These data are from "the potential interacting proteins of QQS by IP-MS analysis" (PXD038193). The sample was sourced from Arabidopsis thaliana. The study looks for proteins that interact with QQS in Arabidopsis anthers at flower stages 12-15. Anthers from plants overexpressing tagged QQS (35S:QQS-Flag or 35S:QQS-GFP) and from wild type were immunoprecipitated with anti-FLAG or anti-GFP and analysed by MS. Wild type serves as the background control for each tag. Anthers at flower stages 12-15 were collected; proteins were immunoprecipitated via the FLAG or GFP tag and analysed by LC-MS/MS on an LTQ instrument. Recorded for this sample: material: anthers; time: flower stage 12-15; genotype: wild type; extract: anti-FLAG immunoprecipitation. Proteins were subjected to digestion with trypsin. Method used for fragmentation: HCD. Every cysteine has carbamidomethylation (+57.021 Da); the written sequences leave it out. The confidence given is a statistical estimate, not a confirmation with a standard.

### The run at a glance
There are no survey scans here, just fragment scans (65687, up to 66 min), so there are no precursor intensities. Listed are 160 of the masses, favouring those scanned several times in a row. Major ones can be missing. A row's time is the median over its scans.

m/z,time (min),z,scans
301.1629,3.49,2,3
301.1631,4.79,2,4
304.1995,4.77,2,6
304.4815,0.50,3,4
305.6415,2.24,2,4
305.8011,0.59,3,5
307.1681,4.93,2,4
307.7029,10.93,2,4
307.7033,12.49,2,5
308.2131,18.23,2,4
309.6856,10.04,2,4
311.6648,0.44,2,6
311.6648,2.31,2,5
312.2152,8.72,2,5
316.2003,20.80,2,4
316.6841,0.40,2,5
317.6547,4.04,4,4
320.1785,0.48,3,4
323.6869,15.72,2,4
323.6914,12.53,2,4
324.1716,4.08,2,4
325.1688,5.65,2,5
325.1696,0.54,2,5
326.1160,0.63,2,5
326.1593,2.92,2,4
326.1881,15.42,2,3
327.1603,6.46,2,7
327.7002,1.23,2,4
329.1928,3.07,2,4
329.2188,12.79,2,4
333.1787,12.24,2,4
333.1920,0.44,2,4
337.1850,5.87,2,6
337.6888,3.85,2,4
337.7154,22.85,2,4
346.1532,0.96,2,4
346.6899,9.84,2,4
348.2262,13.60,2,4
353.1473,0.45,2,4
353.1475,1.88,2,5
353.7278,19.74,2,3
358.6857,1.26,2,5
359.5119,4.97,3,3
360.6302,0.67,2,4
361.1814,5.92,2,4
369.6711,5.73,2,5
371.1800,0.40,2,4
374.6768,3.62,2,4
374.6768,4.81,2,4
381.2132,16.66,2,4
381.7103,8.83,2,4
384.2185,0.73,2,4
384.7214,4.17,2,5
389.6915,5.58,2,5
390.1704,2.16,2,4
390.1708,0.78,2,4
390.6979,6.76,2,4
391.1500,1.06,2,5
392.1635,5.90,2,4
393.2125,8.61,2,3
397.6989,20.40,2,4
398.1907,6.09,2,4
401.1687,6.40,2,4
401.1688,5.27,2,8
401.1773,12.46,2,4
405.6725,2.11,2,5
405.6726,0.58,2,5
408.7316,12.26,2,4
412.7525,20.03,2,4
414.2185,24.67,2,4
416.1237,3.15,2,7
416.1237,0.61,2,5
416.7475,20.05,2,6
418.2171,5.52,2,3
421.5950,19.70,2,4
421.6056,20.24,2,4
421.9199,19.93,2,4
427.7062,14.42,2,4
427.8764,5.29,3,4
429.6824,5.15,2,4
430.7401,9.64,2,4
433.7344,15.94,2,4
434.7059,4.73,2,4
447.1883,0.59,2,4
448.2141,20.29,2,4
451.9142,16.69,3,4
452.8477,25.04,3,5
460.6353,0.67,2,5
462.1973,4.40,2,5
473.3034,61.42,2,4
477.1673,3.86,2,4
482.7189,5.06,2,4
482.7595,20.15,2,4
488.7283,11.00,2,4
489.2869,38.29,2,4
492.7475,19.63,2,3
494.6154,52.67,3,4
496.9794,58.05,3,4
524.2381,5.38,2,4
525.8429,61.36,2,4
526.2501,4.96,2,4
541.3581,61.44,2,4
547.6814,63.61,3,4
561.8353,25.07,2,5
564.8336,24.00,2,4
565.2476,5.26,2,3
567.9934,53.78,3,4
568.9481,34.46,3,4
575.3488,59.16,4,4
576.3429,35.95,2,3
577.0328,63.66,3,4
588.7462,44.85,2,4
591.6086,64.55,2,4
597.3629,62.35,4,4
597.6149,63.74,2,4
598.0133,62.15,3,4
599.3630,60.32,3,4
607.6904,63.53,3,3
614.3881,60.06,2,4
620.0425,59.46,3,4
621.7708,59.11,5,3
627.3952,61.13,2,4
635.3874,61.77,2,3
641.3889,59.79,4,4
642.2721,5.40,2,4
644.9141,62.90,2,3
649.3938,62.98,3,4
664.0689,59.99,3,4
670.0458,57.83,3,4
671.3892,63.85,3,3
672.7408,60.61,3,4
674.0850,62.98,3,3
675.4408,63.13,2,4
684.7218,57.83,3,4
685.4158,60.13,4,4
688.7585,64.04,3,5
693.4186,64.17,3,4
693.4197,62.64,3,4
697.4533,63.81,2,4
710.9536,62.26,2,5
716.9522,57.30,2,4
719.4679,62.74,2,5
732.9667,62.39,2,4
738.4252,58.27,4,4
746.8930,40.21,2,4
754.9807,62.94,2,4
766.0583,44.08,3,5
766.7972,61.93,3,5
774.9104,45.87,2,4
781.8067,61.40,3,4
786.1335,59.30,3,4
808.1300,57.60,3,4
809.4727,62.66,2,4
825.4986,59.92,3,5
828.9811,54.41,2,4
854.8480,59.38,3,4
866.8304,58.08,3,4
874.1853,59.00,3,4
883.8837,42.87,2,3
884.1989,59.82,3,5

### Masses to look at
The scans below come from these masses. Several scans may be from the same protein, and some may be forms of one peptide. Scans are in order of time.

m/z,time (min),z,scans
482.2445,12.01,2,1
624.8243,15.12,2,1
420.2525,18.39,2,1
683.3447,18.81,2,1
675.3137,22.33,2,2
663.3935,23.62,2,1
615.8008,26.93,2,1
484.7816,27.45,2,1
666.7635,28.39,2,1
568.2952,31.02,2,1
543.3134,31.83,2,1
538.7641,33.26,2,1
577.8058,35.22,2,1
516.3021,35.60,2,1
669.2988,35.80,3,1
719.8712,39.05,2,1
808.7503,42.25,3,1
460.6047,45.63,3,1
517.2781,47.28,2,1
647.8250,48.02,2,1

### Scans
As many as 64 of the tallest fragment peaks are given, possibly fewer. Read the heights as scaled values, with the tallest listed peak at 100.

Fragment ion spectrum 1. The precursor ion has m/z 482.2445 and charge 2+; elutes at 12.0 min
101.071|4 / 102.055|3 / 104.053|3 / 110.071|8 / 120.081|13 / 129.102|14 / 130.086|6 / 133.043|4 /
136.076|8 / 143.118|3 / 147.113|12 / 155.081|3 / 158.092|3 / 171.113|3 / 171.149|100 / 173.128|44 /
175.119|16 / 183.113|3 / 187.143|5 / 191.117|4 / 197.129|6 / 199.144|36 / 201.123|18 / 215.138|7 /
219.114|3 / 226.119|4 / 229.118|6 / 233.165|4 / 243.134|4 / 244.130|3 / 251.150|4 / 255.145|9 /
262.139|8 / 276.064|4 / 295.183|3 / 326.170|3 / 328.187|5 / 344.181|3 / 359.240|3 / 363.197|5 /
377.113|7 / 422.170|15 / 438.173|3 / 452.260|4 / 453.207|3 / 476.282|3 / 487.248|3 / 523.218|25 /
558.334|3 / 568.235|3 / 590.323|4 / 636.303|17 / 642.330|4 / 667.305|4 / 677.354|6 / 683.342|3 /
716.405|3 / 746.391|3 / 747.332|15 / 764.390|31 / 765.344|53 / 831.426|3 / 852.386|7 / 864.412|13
Peak identities:
- y1, 147.11
- y2, 262.14
- y3, 422.17
- y4, 523.22
- y5, 636.30
- y6, 765.34
- y7, 864.41
- b2, 199.14
- b3, 328.19
- y1-H2O, 129.10
- y1-NH3, 130.09
- y2-H2O, 244.13
- y6-H2O, 747.33
- a2, 171.15
- int(LT-CO), 187.14
- int(LT-H2O), 197.13
- int(VE-CO), 201.12
- int(LT), 215.14
- int(VE), 229.12
- int(EL), 243.13
- int(CD), 276.06
- int(ELT-H2O), 326.17
- int(ELT), 344.18
- int(TCD), 377.11
- immonium E, 102.06
- immonium C(cam), 133.04
Sequences that fit: {"VVELTCDK": "firm, 99%"}
Protein: 1-deoxy-D-xylulose 5-phosphate reductoisomerase, chloroplastic (DXR, Q9XFS9)
Likely interfering peptide: MDSAAQALR [z=2] - y1 175.12, y3 359.24, y5 558.33, y7 716.41, y8 831.43

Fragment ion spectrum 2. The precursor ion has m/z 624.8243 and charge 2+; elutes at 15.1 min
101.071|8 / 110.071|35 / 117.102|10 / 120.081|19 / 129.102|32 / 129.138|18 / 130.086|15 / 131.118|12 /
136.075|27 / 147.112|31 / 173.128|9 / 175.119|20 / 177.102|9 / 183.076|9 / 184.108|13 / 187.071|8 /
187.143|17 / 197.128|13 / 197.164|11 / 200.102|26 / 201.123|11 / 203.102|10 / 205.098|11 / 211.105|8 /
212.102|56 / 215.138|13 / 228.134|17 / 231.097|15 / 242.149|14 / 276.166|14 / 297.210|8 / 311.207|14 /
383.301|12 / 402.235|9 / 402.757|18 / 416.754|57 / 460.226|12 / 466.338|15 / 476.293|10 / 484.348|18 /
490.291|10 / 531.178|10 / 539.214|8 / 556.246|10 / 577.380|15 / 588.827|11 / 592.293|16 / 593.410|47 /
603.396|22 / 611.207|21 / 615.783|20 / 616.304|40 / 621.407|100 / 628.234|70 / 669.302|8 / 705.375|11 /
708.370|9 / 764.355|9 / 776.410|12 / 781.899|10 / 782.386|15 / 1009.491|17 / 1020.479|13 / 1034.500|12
Peak identities:
- y1, 147.11
- y5, 592.29
- y6, 705.38
- y7, 776.41
- y9, 1034.50
- b2, 215.14
- y1-H2O, 129.10
- y1-NH3, 130.09
- b2-H2O, 197.13
- a2, 187.14
- precursor-NH3^2+, 616.30
- immonium Q, 101.07
Sequences that fit: {"LTEEALSETQK": "good, 90%"}
Protein: Peroxisomal and mitochondrial division factor 1 (PMD1, Q9LXR8)

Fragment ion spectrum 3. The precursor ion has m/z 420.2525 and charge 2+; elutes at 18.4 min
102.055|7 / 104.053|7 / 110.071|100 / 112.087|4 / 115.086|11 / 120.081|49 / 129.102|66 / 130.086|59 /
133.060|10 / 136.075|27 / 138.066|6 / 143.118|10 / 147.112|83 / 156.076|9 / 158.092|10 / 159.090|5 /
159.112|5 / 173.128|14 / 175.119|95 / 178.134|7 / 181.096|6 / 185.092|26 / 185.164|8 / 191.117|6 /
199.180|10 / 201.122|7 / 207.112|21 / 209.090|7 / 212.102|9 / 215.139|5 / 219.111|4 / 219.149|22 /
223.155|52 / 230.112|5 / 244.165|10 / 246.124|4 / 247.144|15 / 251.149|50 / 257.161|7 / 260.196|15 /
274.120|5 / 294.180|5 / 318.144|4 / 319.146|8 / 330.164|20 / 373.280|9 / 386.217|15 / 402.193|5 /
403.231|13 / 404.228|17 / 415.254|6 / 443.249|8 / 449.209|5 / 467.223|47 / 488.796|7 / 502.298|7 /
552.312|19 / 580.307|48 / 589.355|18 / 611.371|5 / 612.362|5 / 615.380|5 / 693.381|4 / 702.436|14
Peak identities:
- y1, 147.11
- y2, 260.20
- y3, 373.28
- y5, 589.36
- y6, 702.44
- b2, 251.15
- b4, 467.22
- b5, 580.31
- y1-H2O, 129.10
- y1-NH3, 130.09
- b4-H2O, 449.21
- a2, 223.16
- a5, 552.31
- int(IT), 215.14
- int(ITD), 330.16
- int(ITDL), 443.25
- immonium H, 110.07
Sequences that fit: {"HITDLIK": "firm, 98%"}
Protein: hypothetical protein (AT9943_LOCUS8433, A0A7G2EF98)

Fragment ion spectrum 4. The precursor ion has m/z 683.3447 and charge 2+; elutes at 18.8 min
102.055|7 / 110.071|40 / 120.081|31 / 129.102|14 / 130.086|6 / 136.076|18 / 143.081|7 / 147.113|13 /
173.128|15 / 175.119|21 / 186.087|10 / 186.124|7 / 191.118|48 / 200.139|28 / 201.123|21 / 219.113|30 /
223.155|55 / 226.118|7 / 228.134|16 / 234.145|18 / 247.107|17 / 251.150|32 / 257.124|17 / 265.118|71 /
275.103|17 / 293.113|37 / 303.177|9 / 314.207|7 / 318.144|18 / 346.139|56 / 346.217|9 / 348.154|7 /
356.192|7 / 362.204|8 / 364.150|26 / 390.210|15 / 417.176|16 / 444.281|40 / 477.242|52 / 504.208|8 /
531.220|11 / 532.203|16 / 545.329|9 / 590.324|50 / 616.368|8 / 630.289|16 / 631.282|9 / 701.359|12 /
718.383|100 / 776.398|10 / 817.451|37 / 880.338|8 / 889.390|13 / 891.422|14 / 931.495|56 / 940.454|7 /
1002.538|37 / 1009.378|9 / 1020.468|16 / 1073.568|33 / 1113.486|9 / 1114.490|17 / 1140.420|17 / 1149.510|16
Peak identities:
- y1, 175.12
- y3, 303.18
- y4, 390.21
- y5, 477.24
- y6, 590.32
- y7, 718.38
- y8, 817.45
- y9, 931.50
- y10, 1002.54
- y11, 1073.57
- b2, 293.11
- b3, 364.15
- y7-NH3, 701.36
- b2-H2O, 275.10
- b3-H2O, 346.14
- b4-H2O, 417.18
- b5-H2O, 531.22
- b5-NH3, 532.20
- b6-H2O, 630.29
- a1, 102.06
- a2, 265.12
- int(AA), 143.08
- int(LS-CO), 173.13
- int(AN), 186.09
- int(VQ-CO), 200.14
- int(LS), 201.12
- int(VQ), 228.13
- int(AAN), 257.12
- int(AANV), 356.19
- immonium Y, 136.08
Sequences that fit: {"EYAANVQLSSGAR": "firm, 99%"}
Protein: 1-deoxy-D-xylulose 5-phosphate reductoisomerase, chloroplastic (DXR, Q9XFS9)

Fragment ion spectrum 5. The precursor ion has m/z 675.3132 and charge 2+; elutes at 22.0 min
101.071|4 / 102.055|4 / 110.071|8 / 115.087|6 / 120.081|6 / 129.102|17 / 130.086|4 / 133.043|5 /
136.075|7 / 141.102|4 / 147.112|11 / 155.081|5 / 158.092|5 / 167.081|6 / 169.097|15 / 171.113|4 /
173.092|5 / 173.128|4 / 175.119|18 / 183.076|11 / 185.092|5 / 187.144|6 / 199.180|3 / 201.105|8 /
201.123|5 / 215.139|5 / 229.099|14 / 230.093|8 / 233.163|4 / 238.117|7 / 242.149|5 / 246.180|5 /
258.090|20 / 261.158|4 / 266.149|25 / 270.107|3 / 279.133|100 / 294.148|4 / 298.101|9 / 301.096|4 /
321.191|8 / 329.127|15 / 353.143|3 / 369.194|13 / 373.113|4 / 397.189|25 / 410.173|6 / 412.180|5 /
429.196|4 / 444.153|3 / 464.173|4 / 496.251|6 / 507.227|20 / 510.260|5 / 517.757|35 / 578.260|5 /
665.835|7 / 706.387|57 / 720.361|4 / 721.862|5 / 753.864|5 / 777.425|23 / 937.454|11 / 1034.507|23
Peak identities:
- y1, 175.12
- y4, 496.25
- y6, 706.39
- y7, 777.43
- y8, 937.45
- y9, 1034.51
- y9^2+, 517.76
- y1-NH3, 158.09
- b2-H2O, 183.08
- b3-H2O, 298.10
- a1, 102.06
- a2, 173.09
- int(PCA), 329.13
- int(ADPC), 444.15
- immonium C(cam), 133.04
- immonium Y, 136.08
Sequences that fit: {"EADPCAPISAYR": "firm, 99%"}
Protein: hypothetical protein (AT9943_LOCUS19533, A0A7G2F9Q3)

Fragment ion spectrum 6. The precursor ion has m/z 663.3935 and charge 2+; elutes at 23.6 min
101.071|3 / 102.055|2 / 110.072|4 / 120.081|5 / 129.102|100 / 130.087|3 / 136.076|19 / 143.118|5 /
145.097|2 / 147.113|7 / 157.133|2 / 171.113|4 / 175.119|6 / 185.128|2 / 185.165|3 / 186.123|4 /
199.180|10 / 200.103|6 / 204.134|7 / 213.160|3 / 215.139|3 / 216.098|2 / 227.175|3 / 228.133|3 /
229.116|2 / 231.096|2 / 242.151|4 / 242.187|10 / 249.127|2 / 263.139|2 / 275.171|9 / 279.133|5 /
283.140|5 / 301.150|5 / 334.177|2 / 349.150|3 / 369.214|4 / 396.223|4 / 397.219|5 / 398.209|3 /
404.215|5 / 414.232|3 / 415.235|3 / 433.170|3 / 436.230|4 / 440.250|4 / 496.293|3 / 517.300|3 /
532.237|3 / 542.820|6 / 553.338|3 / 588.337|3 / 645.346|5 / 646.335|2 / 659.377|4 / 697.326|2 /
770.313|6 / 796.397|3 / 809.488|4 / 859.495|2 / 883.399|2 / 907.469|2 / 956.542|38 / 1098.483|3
Peak identities:
- y1, 147.11
- y2, 204.13
- y3, 275.17
- y4, 404.22
- y5, 517.30
- y6, 588.34
- y7, 659.38
- y9, 859.50
- y10, 956.54
- y11^2+, 542.82
- b3, 242.15
- b9, 809.49
- y1-H2O, 129.10
- y1-NH3, 130.09
- y2-H2O, 186.12
- a2, 101.07
- int(PTVA), 369.21
- int(PTVAA), 440.25
- int(PTVAAI), 553.34
- immonium E, 102.06
Sequences that fit: {"AGLKPTVAAIEAGK": "firm, 99%"}
Protein: 1-deoxy-D-xylulose 5-phosphate reductoisomerase, chloroplastic (DXR, Q9XFS9)

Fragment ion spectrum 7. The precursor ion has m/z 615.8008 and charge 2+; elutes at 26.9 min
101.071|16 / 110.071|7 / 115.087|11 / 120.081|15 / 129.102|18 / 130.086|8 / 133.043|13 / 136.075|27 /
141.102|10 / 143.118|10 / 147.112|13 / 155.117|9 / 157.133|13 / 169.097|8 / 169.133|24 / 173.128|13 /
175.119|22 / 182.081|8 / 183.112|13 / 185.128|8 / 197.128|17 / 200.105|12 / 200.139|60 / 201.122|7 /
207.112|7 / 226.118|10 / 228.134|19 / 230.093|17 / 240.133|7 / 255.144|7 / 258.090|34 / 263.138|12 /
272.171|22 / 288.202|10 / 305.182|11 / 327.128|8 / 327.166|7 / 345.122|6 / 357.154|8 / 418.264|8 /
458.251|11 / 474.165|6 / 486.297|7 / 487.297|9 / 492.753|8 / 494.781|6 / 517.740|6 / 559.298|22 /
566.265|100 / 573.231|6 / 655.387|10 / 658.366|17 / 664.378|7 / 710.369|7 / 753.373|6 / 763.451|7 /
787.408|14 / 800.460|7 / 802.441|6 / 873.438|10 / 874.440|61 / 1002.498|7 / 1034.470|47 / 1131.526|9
Peak identities:
- y1, 175.12
- y2, 272.17
- y3, 458.25
- y4, 559.30
- y5, 658.37
- y6, 787.41
- y7, 874.44
- y8, 1034.47
- y8^2+, 517.74
- y9, 1131.53
- y9^2+, 566.27
- b2, 197.13
- b3, 357.15
- b5, 573.23
- y2-NH3, 255.14
- a2, 169.13
- int(VT-CO), 173.13
- int(VT-H2O), 183.11
- int(VT), 201.12
- int(PC), 258.09
- int(PCS), 345.12
- int(PCSE), 474.17
- immonium C(cam), 133.04
Sequences that fit: {"VPCSEVTWPR": "firm, 99%"}
Protein: 1-deoxy-D-xylulose 5-phosphate reductoisomerase, chloroplastic (DXR, Q9XFS9)

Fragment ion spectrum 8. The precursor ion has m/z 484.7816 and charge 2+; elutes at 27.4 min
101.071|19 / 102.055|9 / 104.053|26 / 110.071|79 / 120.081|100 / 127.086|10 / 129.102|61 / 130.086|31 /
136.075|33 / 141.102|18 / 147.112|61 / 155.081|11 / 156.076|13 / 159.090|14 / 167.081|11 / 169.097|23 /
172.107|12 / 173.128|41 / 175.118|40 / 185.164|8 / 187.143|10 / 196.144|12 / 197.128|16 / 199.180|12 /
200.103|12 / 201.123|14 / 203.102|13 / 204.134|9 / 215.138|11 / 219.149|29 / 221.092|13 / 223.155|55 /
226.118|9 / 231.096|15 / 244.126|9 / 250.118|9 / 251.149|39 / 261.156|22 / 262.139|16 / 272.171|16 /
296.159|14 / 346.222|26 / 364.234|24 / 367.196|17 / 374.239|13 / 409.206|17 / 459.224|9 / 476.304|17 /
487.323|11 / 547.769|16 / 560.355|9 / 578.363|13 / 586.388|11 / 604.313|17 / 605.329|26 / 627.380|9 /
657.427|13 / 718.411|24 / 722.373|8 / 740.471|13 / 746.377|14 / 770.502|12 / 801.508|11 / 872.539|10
Peak identities:
- y1, 147.11
- y2, 262.14
- y3, 409.21
- y5, 605.33
- y6, 718.41
- b2, 251.15
- b3, 364.23
- b5, 560.36
- y1-H2O, 129.10
- y1-NH3, 130.09
- y2-H2O, 244.13
- b3-H2O, 346.22
- a2, 223.16
- int(PVFD), 459.22
- immonium H, 110.07
- immonium F, 120.08
Sequences that fit: {"HIIPVFDK": "firm, 99%"}
Protein: hypothetical protein (AT9943_LOCUS8433, A0A7G2EF98)
Likely interfering peptide: QALAVIINK [z=2] - b2 200.10, y2 261.16, y3 374.24, y4 487.32, y5 586.39, y6 657.43

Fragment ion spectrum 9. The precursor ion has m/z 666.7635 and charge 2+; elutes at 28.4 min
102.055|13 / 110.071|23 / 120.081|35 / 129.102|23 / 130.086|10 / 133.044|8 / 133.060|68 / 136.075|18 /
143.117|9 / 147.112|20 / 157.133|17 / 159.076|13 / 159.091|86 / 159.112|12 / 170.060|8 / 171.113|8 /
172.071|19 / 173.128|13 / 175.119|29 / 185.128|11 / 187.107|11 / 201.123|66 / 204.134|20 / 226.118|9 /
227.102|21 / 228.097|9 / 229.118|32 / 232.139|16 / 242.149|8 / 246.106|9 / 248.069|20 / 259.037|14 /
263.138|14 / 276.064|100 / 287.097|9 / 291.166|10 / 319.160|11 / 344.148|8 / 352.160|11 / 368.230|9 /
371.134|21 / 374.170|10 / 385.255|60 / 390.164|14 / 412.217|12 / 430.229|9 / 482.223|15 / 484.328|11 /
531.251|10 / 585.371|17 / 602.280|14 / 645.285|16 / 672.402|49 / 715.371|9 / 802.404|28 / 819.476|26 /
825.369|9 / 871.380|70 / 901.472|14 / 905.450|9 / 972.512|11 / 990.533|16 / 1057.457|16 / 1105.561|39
Peak identities:
- y1, 147.11
- y2, 204.13
- y3, 319.16
- y4, 482.22
- y5, 645.29
- y7, 871.38
- y8, 1057.46
- b2, 276.06
- y1-H2O, 129.10
- y1-NH3, 130.09
- y2-NH3, 187.11
- a2, 248.07
- int(PEY), 390.16
- immonium E, 102.06
- immonium C(cam), 133.04
- immonium Y, 136.08
- immonium W, 159.09
Sequences that fit: {"DCWPEYYDGK": "firm, 99%"}
Protein: Alkaline/neutral invertase CINV1 (CINV1, Q9LQF2) (or a close relative)
Likely interfering peptide: VEDGNFSTVPLR [z=2] - y1 175.12, b2 229.12, y3 385.26, y5 585.37, y6 672.40, y9 990.53, y10 1105.56

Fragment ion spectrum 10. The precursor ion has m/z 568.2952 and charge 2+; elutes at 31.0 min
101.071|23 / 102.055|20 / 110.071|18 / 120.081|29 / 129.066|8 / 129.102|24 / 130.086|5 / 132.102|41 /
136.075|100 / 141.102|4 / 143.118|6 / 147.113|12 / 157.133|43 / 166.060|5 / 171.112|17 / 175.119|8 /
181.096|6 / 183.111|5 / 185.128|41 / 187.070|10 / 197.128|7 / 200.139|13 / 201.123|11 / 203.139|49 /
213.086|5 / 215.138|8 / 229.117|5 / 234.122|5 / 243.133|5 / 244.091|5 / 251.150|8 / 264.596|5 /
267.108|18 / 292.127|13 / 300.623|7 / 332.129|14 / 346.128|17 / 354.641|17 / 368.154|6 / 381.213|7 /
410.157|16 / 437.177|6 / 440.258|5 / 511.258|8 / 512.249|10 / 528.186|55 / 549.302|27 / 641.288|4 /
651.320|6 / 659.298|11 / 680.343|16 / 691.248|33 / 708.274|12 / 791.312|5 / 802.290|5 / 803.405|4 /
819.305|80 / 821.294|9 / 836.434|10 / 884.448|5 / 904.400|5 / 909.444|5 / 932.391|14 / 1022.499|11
Peak identities:
- y1, 147.11
- y3, 381.21
- y5, 549.30
- y6, 680.34
- y8, 836.43
- y10, 1022.50
- b2, 171.11
- y1-H2O, 129.10
- y1-NH3, 130.09
- a2, 143.12
- immonium E, 102.06
- immonium F, 120.08
Sequences that fit: {"LGEGVMPASFK": "good, 90%"}
Protein: Alkaline/neutral invertase CINV1 (CINV1, Q9LQF2) (or a close relative)

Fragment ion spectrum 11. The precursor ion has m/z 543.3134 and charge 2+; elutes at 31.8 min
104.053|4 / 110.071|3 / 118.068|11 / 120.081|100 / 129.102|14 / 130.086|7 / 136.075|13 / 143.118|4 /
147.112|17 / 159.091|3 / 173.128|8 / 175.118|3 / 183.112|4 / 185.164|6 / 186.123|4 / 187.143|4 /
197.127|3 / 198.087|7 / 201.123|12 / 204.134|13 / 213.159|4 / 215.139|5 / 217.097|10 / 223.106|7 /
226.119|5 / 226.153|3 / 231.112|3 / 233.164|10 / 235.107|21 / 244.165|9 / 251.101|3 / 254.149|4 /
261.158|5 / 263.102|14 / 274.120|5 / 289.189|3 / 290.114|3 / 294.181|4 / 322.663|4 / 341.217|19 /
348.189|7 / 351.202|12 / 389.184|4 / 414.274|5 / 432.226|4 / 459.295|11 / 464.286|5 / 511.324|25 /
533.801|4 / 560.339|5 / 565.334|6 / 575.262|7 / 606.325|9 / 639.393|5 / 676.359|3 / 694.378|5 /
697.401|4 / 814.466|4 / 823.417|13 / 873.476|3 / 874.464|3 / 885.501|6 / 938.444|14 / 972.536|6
Peak identities:
- y1, 147.11
- y2, 244.17
- y8, 814.47
- y9, 885.50
- y10, 972.54
- b2, 201.12
- y1-H2O, 129.10
- y1-NH3, 130.09
- y2-H2O, 226.15
- b2-H2O, 183.11
- b3-H2O, 254.15
- a2, 173.13
Sequences that fit: {"ISAADLSLAPK": "good, 90%"}
Protein: Valyl-tRNA synthetase (AT9943_LOCUS19329, A0A7G2F850)
Likely interfering peptide: FDEETLGFK [z=2] - b2 263.10, y2 294.18, y3 351.20, y4 464.29, y5 565.33, y6 694.38, y7 823.42, y8 938.44

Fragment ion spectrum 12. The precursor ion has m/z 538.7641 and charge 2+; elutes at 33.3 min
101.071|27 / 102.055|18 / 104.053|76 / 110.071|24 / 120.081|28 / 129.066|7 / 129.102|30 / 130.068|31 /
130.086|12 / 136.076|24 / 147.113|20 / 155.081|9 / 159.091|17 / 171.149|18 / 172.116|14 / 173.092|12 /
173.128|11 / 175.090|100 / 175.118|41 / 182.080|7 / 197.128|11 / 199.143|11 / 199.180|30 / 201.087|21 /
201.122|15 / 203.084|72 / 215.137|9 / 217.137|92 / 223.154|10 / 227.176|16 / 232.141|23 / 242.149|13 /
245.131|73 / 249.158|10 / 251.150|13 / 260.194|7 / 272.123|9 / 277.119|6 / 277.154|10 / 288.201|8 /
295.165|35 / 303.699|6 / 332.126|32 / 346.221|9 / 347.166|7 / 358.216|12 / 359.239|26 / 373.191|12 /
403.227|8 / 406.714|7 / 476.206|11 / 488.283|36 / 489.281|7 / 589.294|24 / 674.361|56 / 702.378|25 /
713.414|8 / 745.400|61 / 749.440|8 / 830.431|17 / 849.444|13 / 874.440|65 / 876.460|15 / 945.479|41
Peak identities:
- y1, 175.12
- y2, 288.20
- y3, 359.24
- y4, 488.28
- y5, 674.36
- y6, 745.40
- y7, 874.44
- y8, 945.48
- b2, 203.08
- b3, 332.13
- a2, 175.09
- int(AE-CO), 173.09
- int(AE), 201.09
- int(AEA), 272.12
- immonium E, 102.06
- immonium M, 104.05
- immonium W, 159.09
Sequences that fit: {"MAEAWEALR": "firm, 99%"}
Protein: Alkaline/neutral invertase CINV1 (CINV1, Q9LQF2)

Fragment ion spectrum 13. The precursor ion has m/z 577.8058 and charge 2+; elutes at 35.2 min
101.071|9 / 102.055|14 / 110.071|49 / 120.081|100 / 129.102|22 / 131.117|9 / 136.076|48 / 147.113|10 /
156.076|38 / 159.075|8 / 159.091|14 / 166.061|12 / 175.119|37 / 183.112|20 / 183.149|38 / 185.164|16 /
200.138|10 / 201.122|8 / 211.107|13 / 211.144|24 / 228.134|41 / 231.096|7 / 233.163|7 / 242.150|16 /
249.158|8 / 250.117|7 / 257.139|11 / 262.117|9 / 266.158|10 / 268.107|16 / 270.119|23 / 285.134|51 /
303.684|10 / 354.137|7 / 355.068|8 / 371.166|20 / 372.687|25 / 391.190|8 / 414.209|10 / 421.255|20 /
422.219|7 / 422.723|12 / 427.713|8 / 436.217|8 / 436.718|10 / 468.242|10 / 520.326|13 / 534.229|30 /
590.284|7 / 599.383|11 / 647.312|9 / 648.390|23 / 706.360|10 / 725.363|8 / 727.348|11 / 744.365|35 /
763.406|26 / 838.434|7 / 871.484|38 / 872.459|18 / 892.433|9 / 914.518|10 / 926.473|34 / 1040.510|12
Peak identities:
- y1, 175.12
- y3, 421.26
- y4, 520.33
- y5, 648.39
- y6, 763.41
- y7, 926.47
- y8, 1040.51
- b2, 228.13
- b3, 391.19
- b2-NH3, 211.11
- a2, 200.14
- immonium Q, 101.07
- immonium F, 120.08
- immonium Y, 136.08
Sequences that fit: {"LNYDQVFVR at M+1": "firm, 99%"}
Protein: Alkaline/neutral invertase CINV1 (CINV1, Q9LQF2) (or a close relative)

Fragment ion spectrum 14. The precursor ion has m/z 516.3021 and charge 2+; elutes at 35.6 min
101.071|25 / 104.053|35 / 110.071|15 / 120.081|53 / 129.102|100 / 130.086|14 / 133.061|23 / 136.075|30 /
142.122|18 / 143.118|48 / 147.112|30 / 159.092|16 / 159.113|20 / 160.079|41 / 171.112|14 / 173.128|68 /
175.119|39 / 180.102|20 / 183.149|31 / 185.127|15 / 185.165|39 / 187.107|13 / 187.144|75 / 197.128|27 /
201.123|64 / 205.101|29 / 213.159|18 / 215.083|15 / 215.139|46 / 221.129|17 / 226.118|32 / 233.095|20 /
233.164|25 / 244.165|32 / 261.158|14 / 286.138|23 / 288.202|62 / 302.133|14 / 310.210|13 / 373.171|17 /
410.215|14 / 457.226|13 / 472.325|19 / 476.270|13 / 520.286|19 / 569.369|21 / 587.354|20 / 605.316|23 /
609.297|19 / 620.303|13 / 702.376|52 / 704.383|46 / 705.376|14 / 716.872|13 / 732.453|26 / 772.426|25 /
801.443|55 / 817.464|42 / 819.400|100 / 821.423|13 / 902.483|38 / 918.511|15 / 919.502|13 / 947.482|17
Peak identities:
- y1, 147.11
- y4, 476.27
- y5, 605.32
- y6, 704.38
- y7, 817.46
- y8, 918.51
- b2, 215.14
- y1-H2O, 129.10
- y1-NH3, 130.09
- b2-H2O, 197.13
- b3-H2O, 310.21
- a2, 187.14
Sequences that fit: {"LTIVEDLTK": "firm, 99%"}
Protein: hypothetical protein (AT9943_LOCUS8433, A0A7G2EF98)
Likely interfering peptide: MTVDDLIAR [z=2] - y1 175.12, b2 233.10, y4 472.33, y5 587.35, y6 702.38, y7 801.44

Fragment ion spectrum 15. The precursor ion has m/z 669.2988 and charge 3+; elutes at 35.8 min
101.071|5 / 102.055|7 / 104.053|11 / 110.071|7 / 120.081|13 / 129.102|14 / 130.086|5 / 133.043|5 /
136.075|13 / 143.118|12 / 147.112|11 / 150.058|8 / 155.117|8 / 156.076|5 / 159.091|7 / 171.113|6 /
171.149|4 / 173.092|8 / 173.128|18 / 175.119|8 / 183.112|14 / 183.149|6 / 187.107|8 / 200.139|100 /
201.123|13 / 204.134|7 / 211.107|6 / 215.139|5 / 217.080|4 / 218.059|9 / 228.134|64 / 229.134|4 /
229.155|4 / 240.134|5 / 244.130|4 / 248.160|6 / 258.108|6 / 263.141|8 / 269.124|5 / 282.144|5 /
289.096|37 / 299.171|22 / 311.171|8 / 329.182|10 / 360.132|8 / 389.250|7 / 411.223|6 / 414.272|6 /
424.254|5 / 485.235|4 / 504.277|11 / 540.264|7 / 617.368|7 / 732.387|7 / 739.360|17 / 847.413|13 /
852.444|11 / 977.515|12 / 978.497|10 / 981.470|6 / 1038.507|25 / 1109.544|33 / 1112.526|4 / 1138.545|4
Peak identities:
- y1, 175.12
- y3, 389.25
- y4, 504.28
- y6, 732.39
- y7, 847.41
- b2, 171.11
- b3, 228.13
- y4-NH3^2+, 244.13
- a2, 143.12
- a3, 200.14
- immonium E, 102.06
- immonium M, 104.05
- immonium H, 110.07
- immonium C(cam), 133.04
Sequences that fit: {"AVGSHCSLSEMDDLDLTR": "good, 90%"}
Protein: Alkaline/neutral invertase CINV1 (CINV1, Q9LQF2)
Likely interfering peptide: NLAGEIAQEYTK [z=2] - y1 147.11, y2 248.16, b3 299.17, y3 411.22, b5 485.24, y4 540.26, y6 739.36, y7 852.44, y9 1038.51, y10 1109.54

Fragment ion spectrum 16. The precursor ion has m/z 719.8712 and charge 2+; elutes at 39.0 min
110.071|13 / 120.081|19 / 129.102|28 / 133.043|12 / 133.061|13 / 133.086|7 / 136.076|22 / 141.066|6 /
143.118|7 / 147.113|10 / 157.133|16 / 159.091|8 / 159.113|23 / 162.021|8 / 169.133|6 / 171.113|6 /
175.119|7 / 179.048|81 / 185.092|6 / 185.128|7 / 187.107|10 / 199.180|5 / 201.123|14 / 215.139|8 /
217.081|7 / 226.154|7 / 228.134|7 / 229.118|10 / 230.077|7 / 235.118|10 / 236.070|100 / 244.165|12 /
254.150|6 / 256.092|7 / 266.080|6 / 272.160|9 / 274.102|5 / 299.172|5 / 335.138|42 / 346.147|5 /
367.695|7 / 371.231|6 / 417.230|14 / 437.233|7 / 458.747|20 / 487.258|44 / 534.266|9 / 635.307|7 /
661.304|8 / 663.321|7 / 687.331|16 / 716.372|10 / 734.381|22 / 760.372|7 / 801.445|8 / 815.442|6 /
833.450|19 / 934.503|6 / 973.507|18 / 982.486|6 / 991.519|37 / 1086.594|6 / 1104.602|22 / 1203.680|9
Peak identities:
- y1, 179.05
- y2, 236.07
- y3, 335.14
- b2, 235.12
- b5, 534.27
- b6, 635.31
- b7, 734.38
- b7^2+, 367.70
- b8, 833.45
- b8^2+, 417.23
- b9, 934.50
- b10, 991.52
- b11, 1104.60
- b12, 1203.68
- b3-H2O, 346.15
- b7-H2O, 716.37
- b8-H2O, 815.44
- b9-H2O^2+, 458.75
- b10-H2O, 973.51
- b10-H2O^2+, 487.26
- b11-H2O, 1086.59
- int(AV-CO), 143.12
- int(AV), 171.11
- int(VT), 201.12
- int(AVT-H2O), 254.15
- int(AVT), 272.16
- int(AVTV), 371.23
- immonium H, 110.07
- immonium C(cam), 133.04
Sequences that fit: {"HPEAVTVVTGIVGC": "firm, 99%"}
Protein: 1-deoxy-D-xylulose 5-phosphate reductoisomerase, chloroplastic (DXR, Q9XFS9)

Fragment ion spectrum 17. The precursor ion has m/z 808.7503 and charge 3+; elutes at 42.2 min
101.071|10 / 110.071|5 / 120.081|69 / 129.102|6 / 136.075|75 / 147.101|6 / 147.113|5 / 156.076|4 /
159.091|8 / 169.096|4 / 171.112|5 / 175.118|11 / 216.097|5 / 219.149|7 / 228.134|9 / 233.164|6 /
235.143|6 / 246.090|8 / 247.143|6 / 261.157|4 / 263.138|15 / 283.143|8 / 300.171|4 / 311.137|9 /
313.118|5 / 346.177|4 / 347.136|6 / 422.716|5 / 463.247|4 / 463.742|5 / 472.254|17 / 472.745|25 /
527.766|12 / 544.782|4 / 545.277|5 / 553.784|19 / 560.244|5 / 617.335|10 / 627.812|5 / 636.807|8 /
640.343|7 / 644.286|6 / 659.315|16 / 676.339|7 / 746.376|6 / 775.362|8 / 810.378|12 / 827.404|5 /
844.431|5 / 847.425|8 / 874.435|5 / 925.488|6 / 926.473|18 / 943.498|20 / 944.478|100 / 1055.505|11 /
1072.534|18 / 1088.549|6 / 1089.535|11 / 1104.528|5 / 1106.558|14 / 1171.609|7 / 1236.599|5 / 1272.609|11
Peak identities:
- y1, 175.12
- y5, 617.34
- y6, 746.38
- y7, 847.43
- y8, 944.48
- y8^2+, 472.75
- y9, 1072.53
- y10, 1171.61
- b6, 676.34
- b8, 844.43
- b8^2+, 422.72
- b9, 943.50
- b9^2+, 472.25
- b10, 1106.56
- b10^2+, 553.78
- y9-NH3, 1055.51
- y9-H2O^2+, 527.77
- b5-NH3, 560.24
- b6-NH3, 659.32
- b8-NH3, 827.40
- b9-H2O, 925.49
- b9-NH3, 926.47
- b9-H2O^2+, 463.25
- b9-NH3^2+, 463.74
- b10-H2O, 1088.55
- b10-NH3, 1089.54
- b10-H2O^2+, 544.78
- b11-NH3, 1236.60
- a1, 101.07
- int(PA), 169.10
- int(AV), 171.11
- int(FV-CO), 219.15
- int(VQ), 228.13
- int(VY-CO), 235.14
- int(FV), 247.14
- int(VY), 263.14
- int(YF-CO), 283.14
- int(YF), 311.14
- immonium H, 110.07
- immonium F, 120.08
- immonium Y, 136.08
Sequences that fit: {"QPVHDVPAVYFVQPTESNLQR": "firm, 99%"}
Protein: SEC1 family transport protein SLY1 (SLY1, Q9SL48)

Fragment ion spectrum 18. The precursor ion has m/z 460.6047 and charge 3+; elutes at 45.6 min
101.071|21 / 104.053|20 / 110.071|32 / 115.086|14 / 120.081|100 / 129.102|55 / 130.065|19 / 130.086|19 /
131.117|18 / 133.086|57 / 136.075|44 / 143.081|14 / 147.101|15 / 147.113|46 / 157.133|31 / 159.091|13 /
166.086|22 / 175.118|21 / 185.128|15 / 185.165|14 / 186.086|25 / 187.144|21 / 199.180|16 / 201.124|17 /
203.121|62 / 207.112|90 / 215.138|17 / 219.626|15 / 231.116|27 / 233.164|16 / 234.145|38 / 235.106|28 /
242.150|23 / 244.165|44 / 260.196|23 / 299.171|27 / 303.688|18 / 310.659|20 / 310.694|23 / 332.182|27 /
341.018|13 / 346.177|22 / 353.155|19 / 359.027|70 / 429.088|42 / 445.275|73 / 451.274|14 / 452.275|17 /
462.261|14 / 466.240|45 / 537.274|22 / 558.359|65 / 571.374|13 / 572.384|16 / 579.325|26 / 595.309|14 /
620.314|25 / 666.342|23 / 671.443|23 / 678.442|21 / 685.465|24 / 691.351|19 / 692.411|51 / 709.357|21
Peak identities:
- y1, 147.11
- y2, 260.20
- y4, 445.28
- y5, 558.36
- y6, 671.44
- b3, 353.16
- b4, 466.24
- b5, 537.27
- b7, 709.36
- y1-H2O, 129.10
- y1-NH3, 130.09
- b6-H2O, 620.31
- b6-H2O^2+, 310.66
- b7-H2O, 691.35
- b7-H2O^2+, 346.18
- int(NIA), 299.17
- immonium Q, 101.07
- immonium H, 110.07
Sequences that fit: {"HTNIATALLGQIK": "firm, 99%"}
Protein: SEC1 family transport protein SLY1 (SLY1, Q9SL48)

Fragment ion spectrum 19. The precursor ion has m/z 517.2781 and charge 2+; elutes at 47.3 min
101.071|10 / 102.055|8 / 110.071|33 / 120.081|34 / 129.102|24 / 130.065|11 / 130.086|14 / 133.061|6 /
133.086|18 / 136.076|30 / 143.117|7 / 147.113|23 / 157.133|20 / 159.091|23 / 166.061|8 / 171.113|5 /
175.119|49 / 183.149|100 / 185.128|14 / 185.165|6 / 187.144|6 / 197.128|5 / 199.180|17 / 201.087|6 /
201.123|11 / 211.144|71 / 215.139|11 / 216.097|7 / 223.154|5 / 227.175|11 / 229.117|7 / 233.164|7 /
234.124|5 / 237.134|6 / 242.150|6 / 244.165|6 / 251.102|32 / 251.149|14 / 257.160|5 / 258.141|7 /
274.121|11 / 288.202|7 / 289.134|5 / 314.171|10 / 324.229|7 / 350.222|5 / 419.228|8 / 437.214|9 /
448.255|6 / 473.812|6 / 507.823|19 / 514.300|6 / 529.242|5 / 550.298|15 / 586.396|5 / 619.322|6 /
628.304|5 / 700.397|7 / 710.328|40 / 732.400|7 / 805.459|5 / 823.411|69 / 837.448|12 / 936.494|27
Peak identities:
- y1, 175.12
- y3, 437.21
- y4, 550.30
- y5, 710.33
- y6, 823.41
- y7, 936.49
- b2, 211.14
- b3, 324.23
- a2, 183.15
- int(LL-CO), 199.18
- int(LL), 227.18
- int(LC), 274.12
- immonium F, 120.08
Sequences that fit: {"PLLCIFDR": "firm, 99%"}
Protein: SEC1 family transport protein SLY1 (SLY1, Q9SL48)

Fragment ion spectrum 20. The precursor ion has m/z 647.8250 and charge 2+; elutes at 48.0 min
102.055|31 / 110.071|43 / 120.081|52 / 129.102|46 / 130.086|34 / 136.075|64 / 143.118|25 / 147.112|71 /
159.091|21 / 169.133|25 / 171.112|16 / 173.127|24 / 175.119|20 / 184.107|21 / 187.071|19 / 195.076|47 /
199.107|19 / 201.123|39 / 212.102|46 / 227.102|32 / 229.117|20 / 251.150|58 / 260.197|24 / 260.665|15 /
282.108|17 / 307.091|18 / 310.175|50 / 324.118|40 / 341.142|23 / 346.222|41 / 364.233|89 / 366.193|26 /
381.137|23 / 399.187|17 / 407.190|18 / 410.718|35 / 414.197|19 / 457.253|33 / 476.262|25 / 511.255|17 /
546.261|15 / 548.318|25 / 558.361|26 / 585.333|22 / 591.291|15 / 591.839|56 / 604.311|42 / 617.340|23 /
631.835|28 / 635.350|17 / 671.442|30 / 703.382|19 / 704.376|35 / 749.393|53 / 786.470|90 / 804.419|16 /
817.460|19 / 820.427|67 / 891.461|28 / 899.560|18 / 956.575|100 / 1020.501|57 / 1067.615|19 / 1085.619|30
Peak identities:
- y1, 175.12
- y4, 476.26
- y5, 591.29
- y6, 704.38
- y7, 817.46
- b2, 187.07
- immonium E, 102.06
- immonium F, 120.08
Sequences that fit: {"GESGFILDGFPR": "good, 90%"}
Protein: Adenylate kinase 1, chloroplastic (ADK, Q9ZUU1)
Likely interfering peptide: HLIPSSNAVESTVFFYK [z=3] - y1 147.11, b2 251.15, y2 310.18, b3 364.23, b5 548.32, y4 604.31, b6 635.35, y5 703.38, b7 749.39, y7 891.46, y8 1020.50

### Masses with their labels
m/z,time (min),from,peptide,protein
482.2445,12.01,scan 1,VVELTCDK,DXR
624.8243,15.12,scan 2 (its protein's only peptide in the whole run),LTEEALSETQK,PMD1 (rests on one peptide)
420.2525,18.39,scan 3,HITDLIK,hypothetical protein (A0A7G2EF98)
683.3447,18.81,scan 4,EYAANVQLSSGAR,DXR
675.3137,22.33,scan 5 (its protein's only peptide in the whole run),EADPCAPISAYR,hypothetical protein (A0A7G2F9Q3) (rests on one peptide)
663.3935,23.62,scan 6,AGLKPTVAAIEAGK,DXR
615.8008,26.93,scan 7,VPCSEVTWPR,DXR
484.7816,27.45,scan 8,HIIPVFDK,hypothetical protein (A0A7G2EF98)
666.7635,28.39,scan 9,DCWPEYYDGK,CINV1 (or a close relative)
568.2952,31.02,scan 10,LGEGVMPASFK,CINV1 (or a close relative)
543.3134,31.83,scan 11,ISAADLSLAPK,Valyl-tRNA synthetase (A0A7G2F850)
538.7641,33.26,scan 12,MAEAWEALR,CINV1
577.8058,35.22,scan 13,LNYDQVFVR at M+1,CINV1 (or a close relative)
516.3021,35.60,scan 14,LTIVEDLTK,hypothetical protein (A0A7G2EF98)
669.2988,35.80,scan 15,AVGSHCSLSEMDDLDLTR,CINV1
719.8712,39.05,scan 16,HPEAVTVVTGIVGC,DXR
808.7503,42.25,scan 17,QPVHDVPAVYFVQPTESNLQR,SLY1
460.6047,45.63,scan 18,HTNIATALLGQIK,SLY1
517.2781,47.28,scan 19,PLLCIFDR,SLY1
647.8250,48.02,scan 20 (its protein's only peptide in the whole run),GESGFILDGFPR,ADK (rests on one peptide)

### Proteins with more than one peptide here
- Scans 1, 4, 6, 7 and 16: 5 peptides of 1-deoxy-D-xylulose 5-phosphate reductoisomerase, chloroplastic (DXR, Q9XFS9). These scans cover residues 170-197, 359-368, 431-438 and 461-473 of its 477 residues.
- Scans 3, 8 and 14: 3 peptides of hypothetical protein (AT9943_LOCUS8433, A0A7G2EF98). These scans cover residues 188-194, 282-289 and 393-401 of its 1652 residues.
- Scans 9, 10, 12, 13 and 15: 5 peptides of Alkaline/neutral invertase CINV1 (CINV1, Q9LQF2). These scans cover residues 8-25, 85-93, 118-126, 166-176 and 485-494 of its 551 residues. 3 of the peptides could also come from a close relative.
- Scans 17, 18 and 19: 3 peptides of SEC1 family transport protein SLY1 (SLY1, Q9SL48). These scans cover residues 72-92, 240-247 and 372-384 of its 627 residues.